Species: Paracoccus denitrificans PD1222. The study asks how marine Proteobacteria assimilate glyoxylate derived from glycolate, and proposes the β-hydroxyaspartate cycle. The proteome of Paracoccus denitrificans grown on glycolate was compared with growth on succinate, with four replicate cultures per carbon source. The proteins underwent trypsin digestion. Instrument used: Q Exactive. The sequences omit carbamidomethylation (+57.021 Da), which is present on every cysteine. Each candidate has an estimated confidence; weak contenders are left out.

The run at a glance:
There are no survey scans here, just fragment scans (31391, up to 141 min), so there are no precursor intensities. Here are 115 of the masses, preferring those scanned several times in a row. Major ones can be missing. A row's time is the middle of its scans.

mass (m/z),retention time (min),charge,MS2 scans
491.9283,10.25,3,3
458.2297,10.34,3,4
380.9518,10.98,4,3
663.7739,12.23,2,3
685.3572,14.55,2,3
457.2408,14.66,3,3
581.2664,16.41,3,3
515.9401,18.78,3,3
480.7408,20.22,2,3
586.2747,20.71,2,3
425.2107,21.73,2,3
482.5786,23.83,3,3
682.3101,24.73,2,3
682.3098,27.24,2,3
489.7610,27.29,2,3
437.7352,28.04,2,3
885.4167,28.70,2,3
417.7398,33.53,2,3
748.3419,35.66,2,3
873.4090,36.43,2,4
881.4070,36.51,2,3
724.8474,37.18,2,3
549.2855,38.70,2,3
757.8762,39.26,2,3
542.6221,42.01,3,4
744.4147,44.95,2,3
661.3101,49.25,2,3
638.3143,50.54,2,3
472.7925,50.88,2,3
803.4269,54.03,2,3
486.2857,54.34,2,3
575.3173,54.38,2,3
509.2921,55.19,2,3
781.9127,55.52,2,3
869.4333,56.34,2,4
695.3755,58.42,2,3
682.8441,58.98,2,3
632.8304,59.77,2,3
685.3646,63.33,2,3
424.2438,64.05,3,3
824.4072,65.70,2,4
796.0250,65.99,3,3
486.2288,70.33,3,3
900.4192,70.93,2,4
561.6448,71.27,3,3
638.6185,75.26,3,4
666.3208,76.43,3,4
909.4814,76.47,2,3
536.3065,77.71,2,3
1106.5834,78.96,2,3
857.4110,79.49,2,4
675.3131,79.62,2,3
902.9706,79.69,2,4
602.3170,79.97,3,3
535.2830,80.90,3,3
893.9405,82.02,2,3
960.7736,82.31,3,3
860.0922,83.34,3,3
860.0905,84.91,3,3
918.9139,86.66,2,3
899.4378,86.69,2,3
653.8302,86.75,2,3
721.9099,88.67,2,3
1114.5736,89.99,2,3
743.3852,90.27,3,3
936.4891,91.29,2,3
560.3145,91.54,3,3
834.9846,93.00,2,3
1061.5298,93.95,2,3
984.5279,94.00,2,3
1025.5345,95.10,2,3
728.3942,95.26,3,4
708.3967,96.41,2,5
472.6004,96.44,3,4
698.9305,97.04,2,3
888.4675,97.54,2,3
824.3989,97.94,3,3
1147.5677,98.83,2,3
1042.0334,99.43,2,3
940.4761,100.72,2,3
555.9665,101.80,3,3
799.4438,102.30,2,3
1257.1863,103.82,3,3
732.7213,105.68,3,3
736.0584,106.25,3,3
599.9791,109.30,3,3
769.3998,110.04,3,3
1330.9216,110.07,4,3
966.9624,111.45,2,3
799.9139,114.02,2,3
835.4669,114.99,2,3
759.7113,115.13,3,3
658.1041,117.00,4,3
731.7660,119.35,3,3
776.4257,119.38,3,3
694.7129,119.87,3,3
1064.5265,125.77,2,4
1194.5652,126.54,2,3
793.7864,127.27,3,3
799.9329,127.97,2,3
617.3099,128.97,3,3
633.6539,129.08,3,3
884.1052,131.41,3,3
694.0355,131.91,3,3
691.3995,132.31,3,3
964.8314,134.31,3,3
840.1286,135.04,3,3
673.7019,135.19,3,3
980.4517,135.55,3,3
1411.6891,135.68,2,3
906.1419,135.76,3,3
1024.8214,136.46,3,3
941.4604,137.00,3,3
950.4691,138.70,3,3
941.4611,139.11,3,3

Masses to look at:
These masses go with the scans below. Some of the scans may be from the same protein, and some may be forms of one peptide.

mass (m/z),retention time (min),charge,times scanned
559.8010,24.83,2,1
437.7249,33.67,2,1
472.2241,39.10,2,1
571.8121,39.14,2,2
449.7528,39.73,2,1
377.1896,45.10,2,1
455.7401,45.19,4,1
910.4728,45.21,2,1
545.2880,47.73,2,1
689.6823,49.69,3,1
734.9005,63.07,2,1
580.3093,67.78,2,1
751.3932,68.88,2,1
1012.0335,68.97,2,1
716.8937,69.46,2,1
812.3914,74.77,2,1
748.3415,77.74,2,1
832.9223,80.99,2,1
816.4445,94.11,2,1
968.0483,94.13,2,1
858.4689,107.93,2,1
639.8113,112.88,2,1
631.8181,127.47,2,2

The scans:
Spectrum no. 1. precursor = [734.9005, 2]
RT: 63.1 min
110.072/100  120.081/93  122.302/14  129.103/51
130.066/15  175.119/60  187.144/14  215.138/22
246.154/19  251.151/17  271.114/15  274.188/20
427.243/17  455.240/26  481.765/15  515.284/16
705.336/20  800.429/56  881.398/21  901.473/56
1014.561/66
Best hit: FGLHITPIGQETR (prob. 0.90)
Ions assigned: 110.072 -> imm(H), 120.081 -> imm(F), 175.119 -> y1+, 187.144 -> internal IT-CO, 215.138 -> internal IT, 251.151 -> internal LH, 427.243 -> a4+, 455.240 -> b4+, 800.429 -> y7+, 901.473 -> y8+, 1014.561 -> y9+

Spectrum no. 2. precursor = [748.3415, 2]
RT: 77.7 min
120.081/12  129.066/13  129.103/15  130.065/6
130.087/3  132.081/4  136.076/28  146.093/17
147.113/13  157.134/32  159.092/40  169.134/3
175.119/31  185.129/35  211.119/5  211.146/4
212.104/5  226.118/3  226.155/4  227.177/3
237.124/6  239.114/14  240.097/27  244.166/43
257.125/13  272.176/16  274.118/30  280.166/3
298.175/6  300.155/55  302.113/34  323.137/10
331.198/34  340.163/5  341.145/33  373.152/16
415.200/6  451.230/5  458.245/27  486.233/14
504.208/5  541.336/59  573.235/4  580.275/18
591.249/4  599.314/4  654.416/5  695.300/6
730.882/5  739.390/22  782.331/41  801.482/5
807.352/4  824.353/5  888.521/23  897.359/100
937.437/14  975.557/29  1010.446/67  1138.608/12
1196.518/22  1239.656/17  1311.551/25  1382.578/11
Best hit: LADWIDSDEFER (prob. 0.99)
Ions assigned: 120.081 -> imm(F), 157.134 -> a2+, 159.092 -> imm(W), 175.119 -> y1+, 185.129 -> b2+, 274.118 -> internal DW-CO, 300.155 -> b3+, 302.113 -> internal DW, 373.152 -> internal ADW, 415.200 -> internal DWI, 451.230 -> y3+, 486.233 -> b4+, 580.275 -> y4+, 599.314 -> b5+, 695.300 -> y5+, 782.331 -> y6+, 897.359 -> y7+, 1010.446 -> y8+, 1196.518 -> y9+, 1311.551 -> y10+, 1382.578 -> y11+

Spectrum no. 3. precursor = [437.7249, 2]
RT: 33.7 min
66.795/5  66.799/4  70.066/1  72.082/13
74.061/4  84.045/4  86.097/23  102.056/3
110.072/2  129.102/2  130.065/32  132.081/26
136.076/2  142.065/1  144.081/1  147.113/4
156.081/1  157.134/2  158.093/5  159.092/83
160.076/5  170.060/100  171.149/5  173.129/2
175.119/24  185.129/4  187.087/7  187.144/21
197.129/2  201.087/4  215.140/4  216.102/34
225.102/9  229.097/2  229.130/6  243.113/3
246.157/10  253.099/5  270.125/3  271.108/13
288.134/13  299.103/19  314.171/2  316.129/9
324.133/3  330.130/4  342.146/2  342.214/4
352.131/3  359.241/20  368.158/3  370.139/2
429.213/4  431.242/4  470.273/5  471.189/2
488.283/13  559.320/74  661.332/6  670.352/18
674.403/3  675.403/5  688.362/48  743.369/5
Best hit: WEAEIAR (prob. 0.99)
Ions assigned: 84.045 -> imm(E-H2O), 86.097 -> imm(L/I), 102.056 -> imm(E), 157.134 -> internal IA-CO, 158.093 -> y1-NH3+, 159.092 -> imm(W), 175.119 -> y1+, 185.129 -> internal IA, 201.087 -> internal EA, 229.130 -> y2-NH3+, 246.157 -> y2+, 288.134 -> a2+, 314.171 -> internal AEI, 316.129 -> b2+, 330.130 -> internal EAE, 342.214 -> y3-NH3+, 359.241 -> y3+, 429.213 -> prec-NH3++, 470.273 -> y4-H2O+, 488.283 -> y4+, 559.320 -> y5+, 670.352 -> y6-H2O+, 688.362 -> y6+

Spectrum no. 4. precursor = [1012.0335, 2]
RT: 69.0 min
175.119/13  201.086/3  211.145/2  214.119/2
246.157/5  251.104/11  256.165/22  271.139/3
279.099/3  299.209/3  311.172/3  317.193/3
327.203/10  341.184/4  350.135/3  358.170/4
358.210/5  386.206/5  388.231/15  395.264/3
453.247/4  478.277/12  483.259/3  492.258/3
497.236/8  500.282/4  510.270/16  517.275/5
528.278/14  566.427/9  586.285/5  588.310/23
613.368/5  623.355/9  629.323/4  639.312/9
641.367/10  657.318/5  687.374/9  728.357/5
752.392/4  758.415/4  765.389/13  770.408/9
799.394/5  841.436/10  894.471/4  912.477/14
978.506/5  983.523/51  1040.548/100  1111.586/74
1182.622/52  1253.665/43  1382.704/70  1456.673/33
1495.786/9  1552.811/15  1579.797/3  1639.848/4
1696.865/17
Best hit: AALAGSGIEAAAGPQAVAEAAAR (prob. 0.90)
Ions assigned: 175.119 -> y1+, 201.086 -> internal EA, 214.119 -> internal AAA, 246.157 -> y2+, 256.165 -> b3+, 271.139 -> internal AAAG, 299.209 -> a4+, 317.193 -> y3+, 327.203 -> b4+, 388.231 -> y4+, 453.247 -> b6-H2O+, 500.282 -> a7+, 510.270 -> b7-H2O+, 517.275 -> y5+, 528.278 -> b7+, 588.310 -> y6+, 613.368 -> a8+, 623.355 -> b8-H2O+, 641.367 -> b8+, 687.374 -> y7+, 752.392 -> b9-H2O+, 758.415 -> y8+, 770.408 -> b9+, 841.436 -> b10+, 894.471 -> b11-H2O+, 912.477 -> b11+, 983.523 -> b12+, 1040.548 -> b13+, 1111.586 -> y12+, 1182.622 -> y13+, 1253.665 -> y14+, 1382.704 -> y15+, 1495.786 -> y16+, 1552.811 -> y17+, 1639.848 -> y18+, 1696.865 -> y19+

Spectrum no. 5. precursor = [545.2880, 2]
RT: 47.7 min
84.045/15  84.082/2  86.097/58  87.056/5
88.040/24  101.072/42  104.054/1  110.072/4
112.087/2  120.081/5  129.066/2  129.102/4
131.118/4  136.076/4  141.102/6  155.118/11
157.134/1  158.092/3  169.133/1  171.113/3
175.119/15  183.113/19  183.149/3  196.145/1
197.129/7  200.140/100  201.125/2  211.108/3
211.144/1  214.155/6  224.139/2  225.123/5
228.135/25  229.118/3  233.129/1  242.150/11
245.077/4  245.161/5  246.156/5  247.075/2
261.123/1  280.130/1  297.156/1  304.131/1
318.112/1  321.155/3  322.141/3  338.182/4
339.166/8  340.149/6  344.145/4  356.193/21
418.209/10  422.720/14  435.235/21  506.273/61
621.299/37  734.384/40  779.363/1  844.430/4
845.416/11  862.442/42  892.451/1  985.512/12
Best hit: NLQLDAPYR (prob. 0.99)
Ions assigned: 84.045 -> imm(Q-NH3), 86.097 -> imm(L/I), 87.056 -> a1+, 88.040 -> imm(D), 101.072 -> imm(Q), 112.087 -> imm(R-NH3), 136.076 -> imm(Y), 158.092 -> y1-NH3+, 175.119 -> y1+, 200.140 -> a2+, 201.125 -> internal LD-CO, 211.108 -> b2-NH3+, 214.155 -> internal LQ-CO, 228.135 -> b2+, 229.118 -> internal LD, 233.129 -> internal PY-CO, 242.150 -> internal LQ, 261.123 -> internal PY, 321.155 -> y2-NH3+, 338.182 -> y2+, 339.166 -> b3-NH3+, 356.193 -> b3+, 418.209 -> y3-NH3+, 422.720 -> y7-H2O++, 435.235 -> y3+, 506.273 -> y4+, 621.299 -> y5+, 734.384 -> y6+, 844.430 -> y7-H2O+, 845.416 -> y7-NH3+, 862.442 -> y7+

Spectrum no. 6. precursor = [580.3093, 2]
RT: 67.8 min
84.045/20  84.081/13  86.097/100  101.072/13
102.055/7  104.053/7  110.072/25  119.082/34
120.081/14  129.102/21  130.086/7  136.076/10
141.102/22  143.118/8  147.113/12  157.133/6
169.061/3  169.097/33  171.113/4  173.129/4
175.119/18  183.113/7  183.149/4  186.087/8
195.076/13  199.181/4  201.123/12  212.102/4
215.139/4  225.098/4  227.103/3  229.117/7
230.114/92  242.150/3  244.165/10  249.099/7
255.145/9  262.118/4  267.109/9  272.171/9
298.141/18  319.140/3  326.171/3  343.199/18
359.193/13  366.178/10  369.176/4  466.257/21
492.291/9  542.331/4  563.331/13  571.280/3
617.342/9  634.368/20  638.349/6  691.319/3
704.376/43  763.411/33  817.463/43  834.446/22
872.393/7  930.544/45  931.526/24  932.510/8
Best hit: LDPAEAAAFVR (prob. 0.99)
Ions assigned: 84.045 -> imm(E-H2O), 86.097 -> imm(L/I), 102.055 -> imm(E), 120.081 -> imm(F), 175.119 -> y1+, 201.123 -> a2+, 229.117 -> b2+, 298.141 -> internal PAE, 326.171 -> b3+, 369.176 -> internal PAEA, 466.257 -> y9++, 492.291 -> y4+, 563.331 -> y5+, 617.342 -> y6-NH3+, 634.368 -> y6+, 763.411 -> y7+, 834.446 -> y8+

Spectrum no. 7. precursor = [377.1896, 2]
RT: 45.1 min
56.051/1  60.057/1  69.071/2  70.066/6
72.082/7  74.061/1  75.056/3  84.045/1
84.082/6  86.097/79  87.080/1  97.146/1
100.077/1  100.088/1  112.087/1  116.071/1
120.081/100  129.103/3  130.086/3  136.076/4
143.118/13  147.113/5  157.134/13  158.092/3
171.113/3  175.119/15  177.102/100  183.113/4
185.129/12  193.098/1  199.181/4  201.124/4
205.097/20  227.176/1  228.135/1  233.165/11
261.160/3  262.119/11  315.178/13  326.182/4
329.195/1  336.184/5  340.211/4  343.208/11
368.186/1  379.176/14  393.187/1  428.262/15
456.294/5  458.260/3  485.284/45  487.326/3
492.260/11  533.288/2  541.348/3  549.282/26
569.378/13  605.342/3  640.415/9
Best hit: GFGLGM[Oxidation]R (prob. 0.95)
Ions assigned: 86.097 -> imm(L/I), 112.087 -> imm(R-NH3), 120.081 -> imm(F), 143.118 -> internal GL-CO, 158.092 -> y1-NH3+, 171.113 -> internal GL, 175.119 -> y1+, 177.102 -> a2+, 205.097 -> b2+, 228.135 -> internal GLG, 262.119 -> b3+, 315.178 -> y3-CH4SO+, 368.186 -> prec-H2O++, 379.176 -> y3+, 428.262 -> y4-CH4SO+, 485.284 -> y5-CH4SO+, 492.260 -> y4+, 549.282 -> y5+
Probably co-isolated: IAIIPAR/2 at m/z 377.25, with 185.129 -> b2+, 343.208 -> y3+, 456.294 -> y4+, 569.378 -> y5+, 640.415 -> y6+

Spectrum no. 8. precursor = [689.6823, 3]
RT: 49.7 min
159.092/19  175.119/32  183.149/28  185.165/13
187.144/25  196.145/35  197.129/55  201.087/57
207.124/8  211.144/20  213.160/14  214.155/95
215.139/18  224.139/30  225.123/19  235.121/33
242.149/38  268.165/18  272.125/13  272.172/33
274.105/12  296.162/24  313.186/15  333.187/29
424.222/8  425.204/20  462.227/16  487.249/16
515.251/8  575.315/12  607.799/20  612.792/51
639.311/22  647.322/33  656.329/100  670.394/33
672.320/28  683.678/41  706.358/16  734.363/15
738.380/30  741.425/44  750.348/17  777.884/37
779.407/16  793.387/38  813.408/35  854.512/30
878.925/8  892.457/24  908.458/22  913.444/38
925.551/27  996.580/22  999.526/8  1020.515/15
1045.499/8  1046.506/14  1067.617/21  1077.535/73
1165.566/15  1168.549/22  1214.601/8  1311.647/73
Best hit: QLAEASGVPHGQVSMIETGR (prob. 0.99)
Ions assigned: 175.119 -> y1+, 197.129 -> internal VP, 201.087 -> internal AE, 214.155 -> a2+, 224.139 -> b2-H2O+, 225.123 -> b2-NH3+, 242.149 -> b2+, 272.125 -> internal AEA, 296.162 -> b3-NH3+, 313.186 -> b3+, 333.187 -> y3+, 424.222 -> b4-H2O+, 425.204 -> b4-NH3+, 462.227 -> y4+, 515.251 -> b11-H2O++, 575.315 -> y5+, 607.799 -> y11++, 639.311 -> b7-H2O+, 647.322 -> y12-H2O++, 656.329 -> y12++, 683.678 -> prec-H2O+++, 706.358 -> y6+, 734.363 -> y14++, 738.380 -> b8-H2O+, 777.884 -> y15++, 793.387 -> y7+, 813.408 -> y16++, 892.457 -> y8+, 913.444 -> y18++, 1020.515 -> y9+, 1077.535 -> y10+, 1214.601 -> y11+, 1311.647 -> y12+

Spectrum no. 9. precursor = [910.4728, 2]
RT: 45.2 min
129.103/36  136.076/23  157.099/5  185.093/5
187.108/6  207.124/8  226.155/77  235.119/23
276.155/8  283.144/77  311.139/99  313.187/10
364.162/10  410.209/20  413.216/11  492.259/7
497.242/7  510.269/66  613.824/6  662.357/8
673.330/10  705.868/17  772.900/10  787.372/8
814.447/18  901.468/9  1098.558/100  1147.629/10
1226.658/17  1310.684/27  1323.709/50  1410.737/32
Best hit: YFVSPKPTLNYPHEK (prob. 0.99)
Ions assigned: 129.103 -> y1-H2O+, 136.076 -> imm(Y), 157.099 -> internal SP-CO, 185.093 -> internal SP, 187.108 -> internal VS, 207.124 -> internal PH-CO, 226.155 -> internal PK, 235.119 -> internal PH, 276.155 -> y2+, 283.144 -> a2+, 311.139 -> b2+, 313.187 -> internal SPK, 364.162 -> internal PHE, 410.209 -> b3+, 413.216 -> y3+, 492.259 -> y4-H2O+, 497.242 -> b4+, 510.269 -> y4+, 613.824 -> y10++, 662.357 -> y11++, 673.330 -> y5+, 705.868 -> y12++, 772.900 -> b13++, 787.372 -> y6+, 901.468 -> prec-H2O++, 1098.558 -> y9+, 1147.629 -> b10+, 1226.658 -> y10+, 1310.684 -> b11+, 1323.709 -> y11+, 1410.737 -> y12+

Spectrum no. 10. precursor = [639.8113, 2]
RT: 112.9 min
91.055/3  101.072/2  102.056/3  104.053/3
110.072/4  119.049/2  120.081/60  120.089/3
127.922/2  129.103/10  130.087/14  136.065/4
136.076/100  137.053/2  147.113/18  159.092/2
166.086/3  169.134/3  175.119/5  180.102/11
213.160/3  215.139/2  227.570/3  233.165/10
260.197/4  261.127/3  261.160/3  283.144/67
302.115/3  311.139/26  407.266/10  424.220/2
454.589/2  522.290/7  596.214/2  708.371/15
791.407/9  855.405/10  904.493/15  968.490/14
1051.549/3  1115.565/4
Best hit: YFLM[Oxidation]WDFIK (prob. 0.90)
Ions assigned: 104.053 -> imm(M), 120.081 -> imm(F), 129.103 -> y1-H2O+, 130.087 -> y1-NH3+, 136.076 -> imm(Y), 147.113 -> y1+, 159.092 -> imm(W), 233.165 -> internal FL-CO, 260.197 -> y2+, 261.127 -> internal LM[Oxidation], 261.160 -> internal FL, 283.144 -> a2+, 302.115 -> internal WD, 311.139 -> b2+, 407.266 -> y3+, 424.220 -> b3+, 522.290 -> y4+, 596.214 -> internal M[Oxidation]WDF, 708.371 -> y5+, 791.407 -> y6-CH4SO+, 855.405 -> y6+, 904.493 -> y7-CH4SO+, 968.490 -> y7+, 1115.565 -> y8+

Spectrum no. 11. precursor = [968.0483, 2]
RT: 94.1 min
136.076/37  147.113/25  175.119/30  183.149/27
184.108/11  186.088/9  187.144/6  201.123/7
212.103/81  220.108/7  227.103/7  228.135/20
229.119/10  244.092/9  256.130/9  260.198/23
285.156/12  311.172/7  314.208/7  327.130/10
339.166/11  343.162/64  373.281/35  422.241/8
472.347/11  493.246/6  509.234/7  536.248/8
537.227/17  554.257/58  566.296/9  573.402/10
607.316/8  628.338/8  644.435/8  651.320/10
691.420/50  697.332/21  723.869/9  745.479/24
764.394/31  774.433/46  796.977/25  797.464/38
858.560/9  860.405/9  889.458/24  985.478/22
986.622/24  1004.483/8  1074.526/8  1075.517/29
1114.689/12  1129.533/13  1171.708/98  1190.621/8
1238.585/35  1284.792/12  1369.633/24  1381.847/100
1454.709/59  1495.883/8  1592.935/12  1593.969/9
Best hit: VGADPNPIGQQLTATVLIK (prob. 0.99)
Ions assigned: 147.113 -> y1+, 184.108 -> internal PN-CO, 186.088 -> internal GQ, 201.123 -> internal TV, 212.103 -> internal PN, 228.135 -> b3+, 244.092 -> internal GAD, 260.198 -> y2+, 314.208 -> internal TVL, 327.130 -> internal DPN, 343.162 -> b4+, 373.281 -> y3+, 422.241 -> internal PNPI, 472.347 -> y4+, 536.248 -> b6-H2O+, 537.227 -> b6-NH3+, 554.257 -> b6+, 573.402 -> y5+, 644.435 -> y6+, 651.320 -> b7+, 691.420 -> y13++, 745.479 -> y7+, 764.394 -> b8+, 796.977 -> y15++, 858.560 -> y8+, 986.622 -> y9+, 1114.689 -> y10+, 1171.708 -> y11+, 1190.621 -> b12+, 1284.792 -> y12+, 1381.847 -> y13+, 1495.883 -> y14+, 1592.935 -> y15+

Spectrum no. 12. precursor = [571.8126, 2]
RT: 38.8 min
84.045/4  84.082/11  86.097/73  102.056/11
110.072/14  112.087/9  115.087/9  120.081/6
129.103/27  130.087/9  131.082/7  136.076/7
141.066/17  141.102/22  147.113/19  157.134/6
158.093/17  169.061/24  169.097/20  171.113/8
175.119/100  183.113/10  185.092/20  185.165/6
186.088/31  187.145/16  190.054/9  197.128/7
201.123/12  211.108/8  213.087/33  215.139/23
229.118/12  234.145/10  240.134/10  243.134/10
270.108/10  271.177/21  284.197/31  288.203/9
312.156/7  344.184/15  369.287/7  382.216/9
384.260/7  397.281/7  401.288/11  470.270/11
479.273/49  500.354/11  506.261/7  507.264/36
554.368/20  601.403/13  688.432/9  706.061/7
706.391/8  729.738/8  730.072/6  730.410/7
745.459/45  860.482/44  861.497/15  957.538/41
Best hit: ANPDGSTVLLR (prob. 0.99)
Ions assigned: 86.097 -> imm(L/I), 112.087 -> imm(R-NH3), 158.093 -> a2+, 169.061 -> b2-NH3+, 175.119 -> y1+, 183.113 -> internal TV-H2O, 185.092 -> internal PD-CO, 186.088 -> b2+, 201.123 -> internal TV, 213.087 -> internal PD, 270.108 -> internal PDG, 271.177 -> y2-NH3+, 288.203 -> y2+, 384.260 -> y3-NH3+, 401.288 -> y3+, 470.270 -> y9-H2O++, 479.273 -> y9++, 500.354 -> y4+, 601.403 -> y5+, 688.432 -> y6+, 745.459 -> y7+, 860.482 -> y8+, 957.538 -> y9+

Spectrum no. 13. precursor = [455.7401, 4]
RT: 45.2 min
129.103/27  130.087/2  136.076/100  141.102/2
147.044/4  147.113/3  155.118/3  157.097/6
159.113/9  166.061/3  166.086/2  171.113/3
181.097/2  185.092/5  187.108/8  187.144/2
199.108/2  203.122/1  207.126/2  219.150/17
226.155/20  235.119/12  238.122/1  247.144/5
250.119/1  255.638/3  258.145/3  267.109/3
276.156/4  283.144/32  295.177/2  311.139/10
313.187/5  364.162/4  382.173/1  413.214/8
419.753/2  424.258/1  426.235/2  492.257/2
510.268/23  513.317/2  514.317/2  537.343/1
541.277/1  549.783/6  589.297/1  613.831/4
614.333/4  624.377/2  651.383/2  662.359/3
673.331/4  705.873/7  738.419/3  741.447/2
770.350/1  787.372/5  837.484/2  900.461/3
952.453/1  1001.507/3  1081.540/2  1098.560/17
Same neutral mass as scan 9, at another charge and at about the same time. The peaks in common include that scan's y3+, y4+, y5+, y6+, y9+, y10++, y11++ and y12++.
Best hit: YFVSPKPTLNYPHEK (prob. 0.99)
Ions assigned: 129.103 -> y1-H2O+, 130.087 -> y1-NH3+, 136.076 -> imm(Y), 147.113 -> y1+, 157.097 -> internal SP-CO, 159.113 -> internal VS-CO, 171.113 -> internal PT-CO, 181.097 -> internal PT-H2O, 185.092 -> internal SP, 187.108 -> internal VS, 199.108 -> internal PT, 207.126 -> internal PH-CO, 219.150 -> internal FV-CO, 226.155 -> internal PK, 235.119 -> internal PH, 247.144 -> internal FV, 255.638 -> y4++, 258.145 -> y2-H2O+, 267.109 -> internal HE, 276.156 -> y2+, 283.144 -> a2+, 295.177 -> internal SPK-H2O, 311.139 -> b2+, 313.187 -> internal SPK, 364.162 -> internal PHE, 413.214 -> y3+, 424.258 -> internal PKPT, 426.235 -> internal PTLN, 492.257 -> y4-H2O+, 510.268 -> y4+, 537.343 -> internal PKPTL, 549.783 -> y9++, 589.297 -> internal PTLNY, 613.831 -> y10++, 614.333 -> y10++ 13C, 651.383 -> internal PKPTLN, 662.359 -> y11++, 673.331 -> y5+, 705.873 -> y12++, 770.350 -> y6-NH3+, 787.372 -> y6+, 900.461 -> y7+, 1001.507 -> y8+, 1081.540 -> y9-NH3+, 1098.560 -> y9+

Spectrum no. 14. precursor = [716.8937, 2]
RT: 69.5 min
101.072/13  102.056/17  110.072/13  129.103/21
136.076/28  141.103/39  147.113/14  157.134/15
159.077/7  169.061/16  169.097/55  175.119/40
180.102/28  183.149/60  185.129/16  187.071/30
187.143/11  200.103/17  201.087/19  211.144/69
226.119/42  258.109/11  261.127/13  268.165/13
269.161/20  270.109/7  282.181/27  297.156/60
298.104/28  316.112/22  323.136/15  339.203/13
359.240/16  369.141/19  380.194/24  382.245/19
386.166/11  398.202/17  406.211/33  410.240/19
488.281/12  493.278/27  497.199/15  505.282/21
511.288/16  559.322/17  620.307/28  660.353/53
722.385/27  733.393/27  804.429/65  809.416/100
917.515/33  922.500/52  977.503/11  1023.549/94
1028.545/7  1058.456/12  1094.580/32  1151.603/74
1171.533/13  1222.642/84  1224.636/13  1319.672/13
Best hit: LPAGATISYAELAR (prob. 0.99)
Ions assigned: 102.056 -> imm(E), 136.076 -> imm(Y), 141.103 -> internal PA-CO, 157.134 -> internal LA-CO, 169.097 -> internal PA, 175.119 -> y1+, 183.149 -> a2+, 185.129 -> internal LA, 200.103 -> internal AGA, 201.087 -> internal AE, 211.144 -> b2+, 226.119 -> internal PAG, 282.181 -> b3+, 297.156 -> internal PAGA, 339.203 -> b4+, 359.240 -> y3+, 382.245 -> a5+, 398.202 -> internal PAGAT, 410.240 -> b5+, 488.281 -> y4+, 493.278 -> b6-H2O+, 511.288 -> b6+, 559.322 -> y5+, 660.353 -> y13++, 722.385 -> y6+, 809.416 -> y7+, 922.500 -> y8+, 1023.549 -> y9+, 1094.580 -> y10+, 1151.603 -> y11+, 1222.642 -> y12+

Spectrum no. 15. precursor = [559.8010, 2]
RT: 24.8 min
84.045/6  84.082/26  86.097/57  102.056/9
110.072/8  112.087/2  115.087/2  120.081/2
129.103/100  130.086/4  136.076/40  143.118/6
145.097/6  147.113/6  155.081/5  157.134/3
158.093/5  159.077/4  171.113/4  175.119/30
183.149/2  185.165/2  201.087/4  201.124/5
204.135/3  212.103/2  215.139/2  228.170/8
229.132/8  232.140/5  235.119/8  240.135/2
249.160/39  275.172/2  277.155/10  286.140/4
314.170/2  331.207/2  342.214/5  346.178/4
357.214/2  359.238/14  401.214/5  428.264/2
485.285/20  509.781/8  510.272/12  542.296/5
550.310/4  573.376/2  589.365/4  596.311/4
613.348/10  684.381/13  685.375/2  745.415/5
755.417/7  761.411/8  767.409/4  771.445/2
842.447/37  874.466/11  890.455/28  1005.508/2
Best hit: LYSAAQGPVGR (prob. 0.99)
Ions assigned: 84.045 -> imm(Q-NH3), 86.097 -> imm(L/I), 112.087 -> imm(R-NH3), 136.076 -> imm(Y), 155.081 -> internal GP, 158.093 -> y1-NH3+, 159.077 -> internal SA, 175.119 -> y1+, 232.140 -> y2+, 249.160 -> a2+, 277.155 -> b2+, 331.207 -> y3+, 346.178 -> b3-H2O+, 428.264 -> y4+, 485.285 -> y5+, 596.311 -> y6-NH3+, 613.348 -> y6+, 684.381 -> y7+, 755.417 -> y8+, 842.447 -> y9+, 1005.508 -> y10+

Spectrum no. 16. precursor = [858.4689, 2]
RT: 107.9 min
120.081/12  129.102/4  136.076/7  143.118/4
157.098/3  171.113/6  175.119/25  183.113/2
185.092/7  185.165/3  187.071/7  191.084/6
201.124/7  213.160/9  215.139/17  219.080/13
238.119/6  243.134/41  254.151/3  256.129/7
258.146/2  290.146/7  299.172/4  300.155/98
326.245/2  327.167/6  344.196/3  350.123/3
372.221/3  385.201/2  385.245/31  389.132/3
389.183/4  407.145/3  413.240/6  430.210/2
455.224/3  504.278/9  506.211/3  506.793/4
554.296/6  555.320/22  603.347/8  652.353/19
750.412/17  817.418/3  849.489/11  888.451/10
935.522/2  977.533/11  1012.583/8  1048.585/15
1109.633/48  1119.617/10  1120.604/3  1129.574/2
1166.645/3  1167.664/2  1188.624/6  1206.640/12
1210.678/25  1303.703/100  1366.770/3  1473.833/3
Best hit: IEGLPSAAQVFVTIDR (prob. 0.99)
Ions assigned: 120.081 -> imm(F), 143.118 -> internal GL-CO, 157.098 -> internal PS-CO, 171.113 -> internal GL, 175.119 -> y1+, 183.113 -> internal VT-H2O, 185.092 -> internal PS, 187.071 -> internal EG, 201.124 -> internal VT, 215.139 -> a2+, 238.119 -> internal PSA-H2O, 243.134 -> b2+, 256.129 -> internal PSA, 290.146 -> y2+, 299.172 -> internal AQV, 300.155 -> b3+, 327.167 -> internal PSAA, 385.245 -> a4+, 413.240 -> b4+, 455.224 -> internal PSAAQ, 504.278 -> y4+, 554.296 -> internal PSAAQV, 603.347 -> y5+, 652.353 -> y12++, 750.412 -> y6+, 849.489 -> y7+, 977.533 -> y8+, 1048.585 -> y9+, 1119.617 -> y10+, 1206.640 -> y11+, 1303.703 -> y12+

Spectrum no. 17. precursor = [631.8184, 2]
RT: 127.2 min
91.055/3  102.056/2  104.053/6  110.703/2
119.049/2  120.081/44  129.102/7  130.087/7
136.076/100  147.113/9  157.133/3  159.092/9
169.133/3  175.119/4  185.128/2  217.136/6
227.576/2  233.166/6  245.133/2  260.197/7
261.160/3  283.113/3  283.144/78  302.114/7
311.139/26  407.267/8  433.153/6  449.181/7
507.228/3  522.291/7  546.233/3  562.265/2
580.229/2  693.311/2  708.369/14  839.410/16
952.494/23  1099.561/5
Relative to scan 10, this peptide measures about 15.99 Da lighter. Shared peaks include scan 10's b2+, y1+, y2+, y3+, y4+ and y5+. Shifted by that mass: that scan's y6+ to 839.410, y7+ to 952.494, y8+ to 1099.561.
Best hit: YFLMWDFIK (prob. 0.99)
Ions assigned: 104.053 -> imm(M), 120.081 -> imm(F), 129.102 -> y1-H2O+, 130.087 -> y1-NH3+, 136.076 -> imm(Y), 147.113 -> y1+, 159.092 -> imm(W), 217.136 -> internal LM-CO, 233.166 -> internal FL-CO, 245.133 -> internal LM, 260.197 -> y2+, 261.160 -> internal FL, 283.144 -> a2+, 302.114 -> internal WD, 311.139 -> b2+, 407.267 -> y3+, 433.153 -> internal MWD, 449.181 -> internal WDF, 522.291 -> y4+, 546.233 -> internal LMWD, 562.265 -> internal WDFI, 708.369 -> y5+, 839.410 -> y6+, 952.494 -> y7+, 1099.561 -> y8+

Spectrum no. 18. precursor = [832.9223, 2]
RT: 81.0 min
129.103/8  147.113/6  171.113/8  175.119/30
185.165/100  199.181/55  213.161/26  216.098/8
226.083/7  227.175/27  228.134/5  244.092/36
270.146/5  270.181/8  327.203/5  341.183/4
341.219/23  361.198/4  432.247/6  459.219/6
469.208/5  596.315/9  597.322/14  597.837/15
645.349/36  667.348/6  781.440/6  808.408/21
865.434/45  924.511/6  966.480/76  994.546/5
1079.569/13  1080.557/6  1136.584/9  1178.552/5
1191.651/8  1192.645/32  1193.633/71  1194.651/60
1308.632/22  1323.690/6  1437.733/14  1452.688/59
Best hit: VIGSDGGLTGYGGGLWR (prob. 0.99)
Ions assigned: 171.113 -> internal IG, 175.119 -> y1+, 185.165 -> a2+, 213.161 -> b2+, 228.134 -> internal GGL, 270.181 -> b3+, 361.198 -> y2+, 645.349 -> y6+, 808.408 -> y7+, 865.434 -> y8+, 966.480 -> y9+, 1079.569 -> y10+, 1136.584 -> y11+, 1308.632 -> y13+, 1452.688 -> y15+

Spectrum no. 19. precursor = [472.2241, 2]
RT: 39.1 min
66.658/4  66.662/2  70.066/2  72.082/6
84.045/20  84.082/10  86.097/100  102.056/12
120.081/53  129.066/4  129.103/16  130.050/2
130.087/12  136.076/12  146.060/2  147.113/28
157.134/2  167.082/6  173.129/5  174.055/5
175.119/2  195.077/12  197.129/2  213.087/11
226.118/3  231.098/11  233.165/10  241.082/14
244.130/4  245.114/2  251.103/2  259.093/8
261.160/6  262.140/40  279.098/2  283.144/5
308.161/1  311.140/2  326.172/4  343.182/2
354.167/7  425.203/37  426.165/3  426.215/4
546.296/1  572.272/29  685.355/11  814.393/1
Best hit: EELFYDK (prob. 0.99)
Ions assigned: 84.045 -> imm(E-H2O), 84.082 -> imm(K-NH3), 86.097 -> imm(L/I), 102.056 -> a1+, 120.081 -> imm(F), 129.103 -> y1-H2O+, 130.087 -> y1-NH3+, 136.076 -> imm(Y), 147.113 -> y1+, 231.098 -> a2+, 233.165 -> internal LF-CO, 241.082 -> b2-H2O+, 244.130 -> y2-H2O+, 245.114 -> y2-NH3+, 251.103 -> internal YD-CO, 259.093 -> b2+, 261.160 -> internal LF, 262.140 -> y2+, 279.098 -> internal YD, 283.144 -> internal FY-CO, 311.140 -> internal FY, 343.182 -> y5++, 354.167 -> b3-H2O+, 425.203 -> y3+, 426.165 -> internal FYD, 572.272 -> y4+, 685.355 -> y5+, 814.393 -> y6+

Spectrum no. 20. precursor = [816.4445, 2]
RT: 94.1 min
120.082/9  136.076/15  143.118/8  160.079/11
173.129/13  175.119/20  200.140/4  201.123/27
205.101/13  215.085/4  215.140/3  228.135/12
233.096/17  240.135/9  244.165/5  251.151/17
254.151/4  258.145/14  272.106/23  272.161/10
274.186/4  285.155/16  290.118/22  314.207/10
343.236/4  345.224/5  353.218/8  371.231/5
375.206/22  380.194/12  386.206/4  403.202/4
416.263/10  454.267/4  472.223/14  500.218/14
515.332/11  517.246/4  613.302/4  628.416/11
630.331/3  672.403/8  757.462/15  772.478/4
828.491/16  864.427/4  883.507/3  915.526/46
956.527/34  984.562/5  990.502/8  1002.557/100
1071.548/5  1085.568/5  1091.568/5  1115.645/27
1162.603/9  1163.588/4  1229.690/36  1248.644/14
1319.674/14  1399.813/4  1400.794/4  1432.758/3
Best hit: MTGLNLSSAEIVAAVR (prob. 0.99)
Ions assigned: 173.129 -> internal LS-CO, 175.119 -> y1+, 200.140 -> internal LN-CO, 201.123 -> internal LS, 205.101 -> a2+, 215.085 -> b2-H2O+, 228.135 -> internal LN, 233.096 -> b2+, 254.151 -> internal TGL-H2O, 272.106 -> b3-H2O+, 272.161 -> internal TGL, 274.186 -> y2+, 285.155 -> internal GLN, 290.118 -> b3+, 345.224 -> y3+, 375.206 -> a4+, 386.206 -> internal TGLN, 403.202 -> b4+, 416.263 -> y4+, 500.218 -> b5-NH3+, 515.332 -> y5+, 517.246 -> b5+, 613.302 -> b6-NH3+, 628.416 -> y6+, 630.331 -> b6+, 757.462 -> y7+, 828.491 -> y8+, 915.526 -> y9+, 1002.557 -> y10+, 1115.645 -> y11+, 1229.690 -> y12+

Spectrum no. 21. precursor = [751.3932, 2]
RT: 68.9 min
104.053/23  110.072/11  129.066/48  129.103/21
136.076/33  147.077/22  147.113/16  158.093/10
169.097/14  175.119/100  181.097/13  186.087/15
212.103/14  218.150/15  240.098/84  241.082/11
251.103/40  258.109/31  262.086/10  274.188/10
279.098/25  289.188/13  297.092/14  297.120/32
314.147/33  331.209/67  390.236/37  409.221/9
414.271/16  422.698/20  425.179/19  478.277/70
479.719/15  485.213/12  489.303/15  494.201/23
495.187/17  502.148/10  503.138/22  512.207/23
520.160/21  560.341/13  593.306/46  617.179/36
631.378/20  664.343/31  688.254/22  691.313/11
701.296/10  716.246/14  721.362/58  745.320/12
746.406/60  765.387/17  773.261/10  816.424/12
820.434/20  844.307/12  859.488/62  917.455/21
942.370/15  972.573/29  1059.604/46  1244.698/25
Best hit: EQGQSLIDAAVTAAK (prob. 0.99)
Ions assigned: 129.103 -> y1-H2O+, 147.113 -> y1+, 218.150 -> y2+, 240.098 -> b2-H2O+, 241.082 -> b2-NH3+, 258.109 -> b2+, 289.188 -> y3+, 297.120 -> b3-H2O+, 314.147 -> internal QGQ, 390.236 -> y4+, 425.179 -> b4-H2O+, 478.277 -> y10-NH3++, 489.303 -> y5+, 512.207 -> b5-H2O+, 560.341 -> y6+, 631.378 -> y7+, 746.406 -> y8+, 859.488 -> y9+, 972.573 -> y10+, 1059.604 -> y11+

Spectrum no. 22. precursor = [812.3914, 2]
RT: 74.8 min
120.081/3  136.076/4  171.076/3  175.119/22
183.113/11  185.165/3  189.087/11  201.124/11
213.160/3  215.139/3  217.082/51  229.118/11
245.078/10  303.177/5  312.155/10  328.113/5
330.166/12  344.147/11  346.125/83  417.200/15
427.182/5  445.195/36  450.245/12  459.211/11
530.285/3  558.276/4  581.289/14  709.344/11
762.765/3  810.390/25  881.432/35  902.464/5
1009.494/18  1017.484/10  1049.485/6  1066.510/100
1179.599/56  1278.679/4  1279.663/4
Best hit: TDEVLGQATQMFQR (prob. 0.99)
Ions assigned: 120.081 -> imm(F), 175.119 -> y1+, 185.165 -> internal VL-CO, 189.087 -> a2+, 201.124 -> internal EV-CO, 213.160 -> internal VL, 217.082 -> b2+, 229.118 -> internal EV, 245.078 -> internal DE, 303.177 -> y2+, 328.113 -> b3-H2O+, 344.147 -> internal DEV, 346.125 -> b3+, 417.200 -> a4+, 427.182 -> b4-H2O+, 445.195 -> b4+, 450.245 -> y3+, 530.285 -> a5+, 558.276 -> b5+, 581.289 -> y4+, 709.344 -> y5+, 810.390 -> y6+, 881.432 -> y7+, 1009.494 -> y8+, 1049.485 -> y9-NH3+, 1066.510 -> y9+, 1179.599 -> y10+, 1278.679 -> y11+

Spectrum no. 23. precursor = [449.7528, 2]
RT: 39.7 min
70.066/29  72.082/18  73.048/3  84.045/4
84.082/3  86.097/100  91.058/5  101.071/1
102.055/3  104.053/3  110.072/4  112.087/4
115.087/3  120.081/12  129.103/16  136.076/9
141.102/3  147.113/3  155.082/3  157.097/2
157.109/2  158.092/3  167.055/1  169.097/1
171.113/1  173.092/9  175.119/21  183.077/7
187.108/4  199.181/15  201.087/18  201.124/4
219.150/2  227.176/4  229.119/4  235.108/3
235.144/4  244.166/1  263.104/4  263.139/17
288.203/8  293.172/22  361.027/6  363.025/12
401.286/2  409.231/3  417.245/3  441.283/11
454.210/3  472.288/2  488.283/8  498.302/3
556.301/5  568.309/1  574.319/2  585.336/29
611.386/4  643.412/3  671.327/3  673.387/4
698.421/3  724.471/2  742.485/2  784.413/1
Best hit: EALPAELR (prob. 0.99)
Ions assigned: 70.066 -> imm(P), 84.045 -> imm(E-H2O), 86.097 -> imm(L/I), 102.055 -> a1+, 112.087 -> imm(R-NH3), 141.102 -> internal PA-CO, 157.109 -> y1-H2O+, 158.092 -> y1-NH3+, 169.097 -> internal PA, 173.092 -> a2+, 175.119 -> y1+, 183.077 -> b2-H2O+, 201.087 -> b2+, 288.203 -> y2+, 293.172 -> y5++, 417.245 -> y3+, 488.283 -> y4+, 568.309 -> y5-NH3+, 585.336 -> y5+, 698.421 -> y6+

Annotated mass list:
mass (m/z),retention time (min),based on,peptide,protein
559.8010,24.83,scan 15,LYSAAQGPVGR,"Transcriptional regulator, XRE family (A1BAD5)"
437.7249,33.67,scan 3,WEAEIAR,nuoI (or a close relative)
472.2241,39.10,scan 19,EELFYDK,nuoI (or a close relative)
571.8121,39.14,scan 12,ANPDGSTVLLR,Efflux pump membrane transporter (A1B682)
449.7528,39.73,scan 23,EALPAELR,Methylated-DNA--protein-cysteine methyltransferase (A1B4S5)
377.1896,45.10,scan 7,GFGLGM[Oxidation]R,nuoI (or a close relative)
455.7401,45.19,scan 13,YFVSPKPTLNYPHEK,nuoI (or a close relative)
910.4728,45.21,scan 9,YFVSPKPTLNYPHEK,nuoI (or a close relative)
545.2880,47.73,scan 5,NLQLDAPYR,nuoI (or a close relative)
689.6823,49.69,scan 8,QLAEASGVPHGQVSMIETGR,"Transcriptional regulator, XRE family (A1BAD5)"
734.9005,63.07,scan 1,FGLHITPIGQETR,"Transcriptional regulator, MarR family (A1AYF9)"
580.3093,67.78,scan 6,LDPAEAAAFVR,"Transcriptional regulator, MarR family (A1AYF9)"
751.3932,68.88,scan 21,EQGQSLIDAAVTAAK,Efflux pump membrane transporter (A1B682)
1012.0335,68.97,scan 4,AALAGSGIEAAAGPQAVAEAAAR,-
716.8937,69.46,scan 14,LPAGATISYAELAR,Methylated-DNA--protein-cysteine methyltransferase (A1B4S5)
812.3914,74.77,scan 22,TDEVLGQATQMFQR,Efflux pump membrane transporter (A1B682)
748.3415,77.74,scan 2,LADWIDSDEFER,"Transcriptional regulator, MarR family (A1AYF9)"
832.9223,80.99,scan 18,VIGSDGGLTGYGGGLWR,Methylated-DNA--protein-cysteine methyltransferase (A1B4S5)
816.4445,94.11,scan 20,MTGLNLSSAEIVAAVR,Efflux pump membrane transporter (A1B682)
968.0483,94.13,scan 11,VGADPNPIGQQLTATVLIK,Efflux pump membrane transporter (A1B682)
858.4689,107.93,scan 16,IEGLPSAAQVFVTIDR,Efflux pump membrane transporter (A1B682)
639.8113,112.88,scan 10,YFLM[Oxidation]WDFIK,nuoI (or a close relative)
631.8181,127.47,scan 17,YFLMWDFIK,nuoI (or a close relative)

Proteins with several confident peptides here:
- Scans 1, 2 and 6: 3 peptides of Transcriptional regulator, MarR family (Pden_0187, A1AYF9). These scans cover residues 97-109, 127-137 and 142-153 of its 167 residues.
- Scans 3, 5, 7, 9, 10, 13, 17 and 19: 6 peptides of NADH-quinone oxidoreductase subunit I (nuoI, A1B486). These scans cover residues 11-41, 132-138 and 148-163 of its 163 residues. Each could also come from a close relative.
- Scans 8 and 15: 2 peptides of Transcriptional regulator, XRE family (Pden_4415, A1BAD5). These scans cover residues 44-63 and 110-120 of its 213 residues.
- Scans 11, 12, 16, 20, 21 and 22: 6 peptides of Efflux pump membrane transporter (Pden_2942, A1B682). These scans cover residues 193-208, 219-237, 253-263, 584-597, 709-724 and 945-959 of its 1041 residues.
- Scans 14, 18 and 23: 3 peptides of Methylated-DNA--protein-cysteine methyltransferase (Pden_2432, A1B4S5). These scans cover residues 59-66, 124-137 and 166-182 of its 196 residues.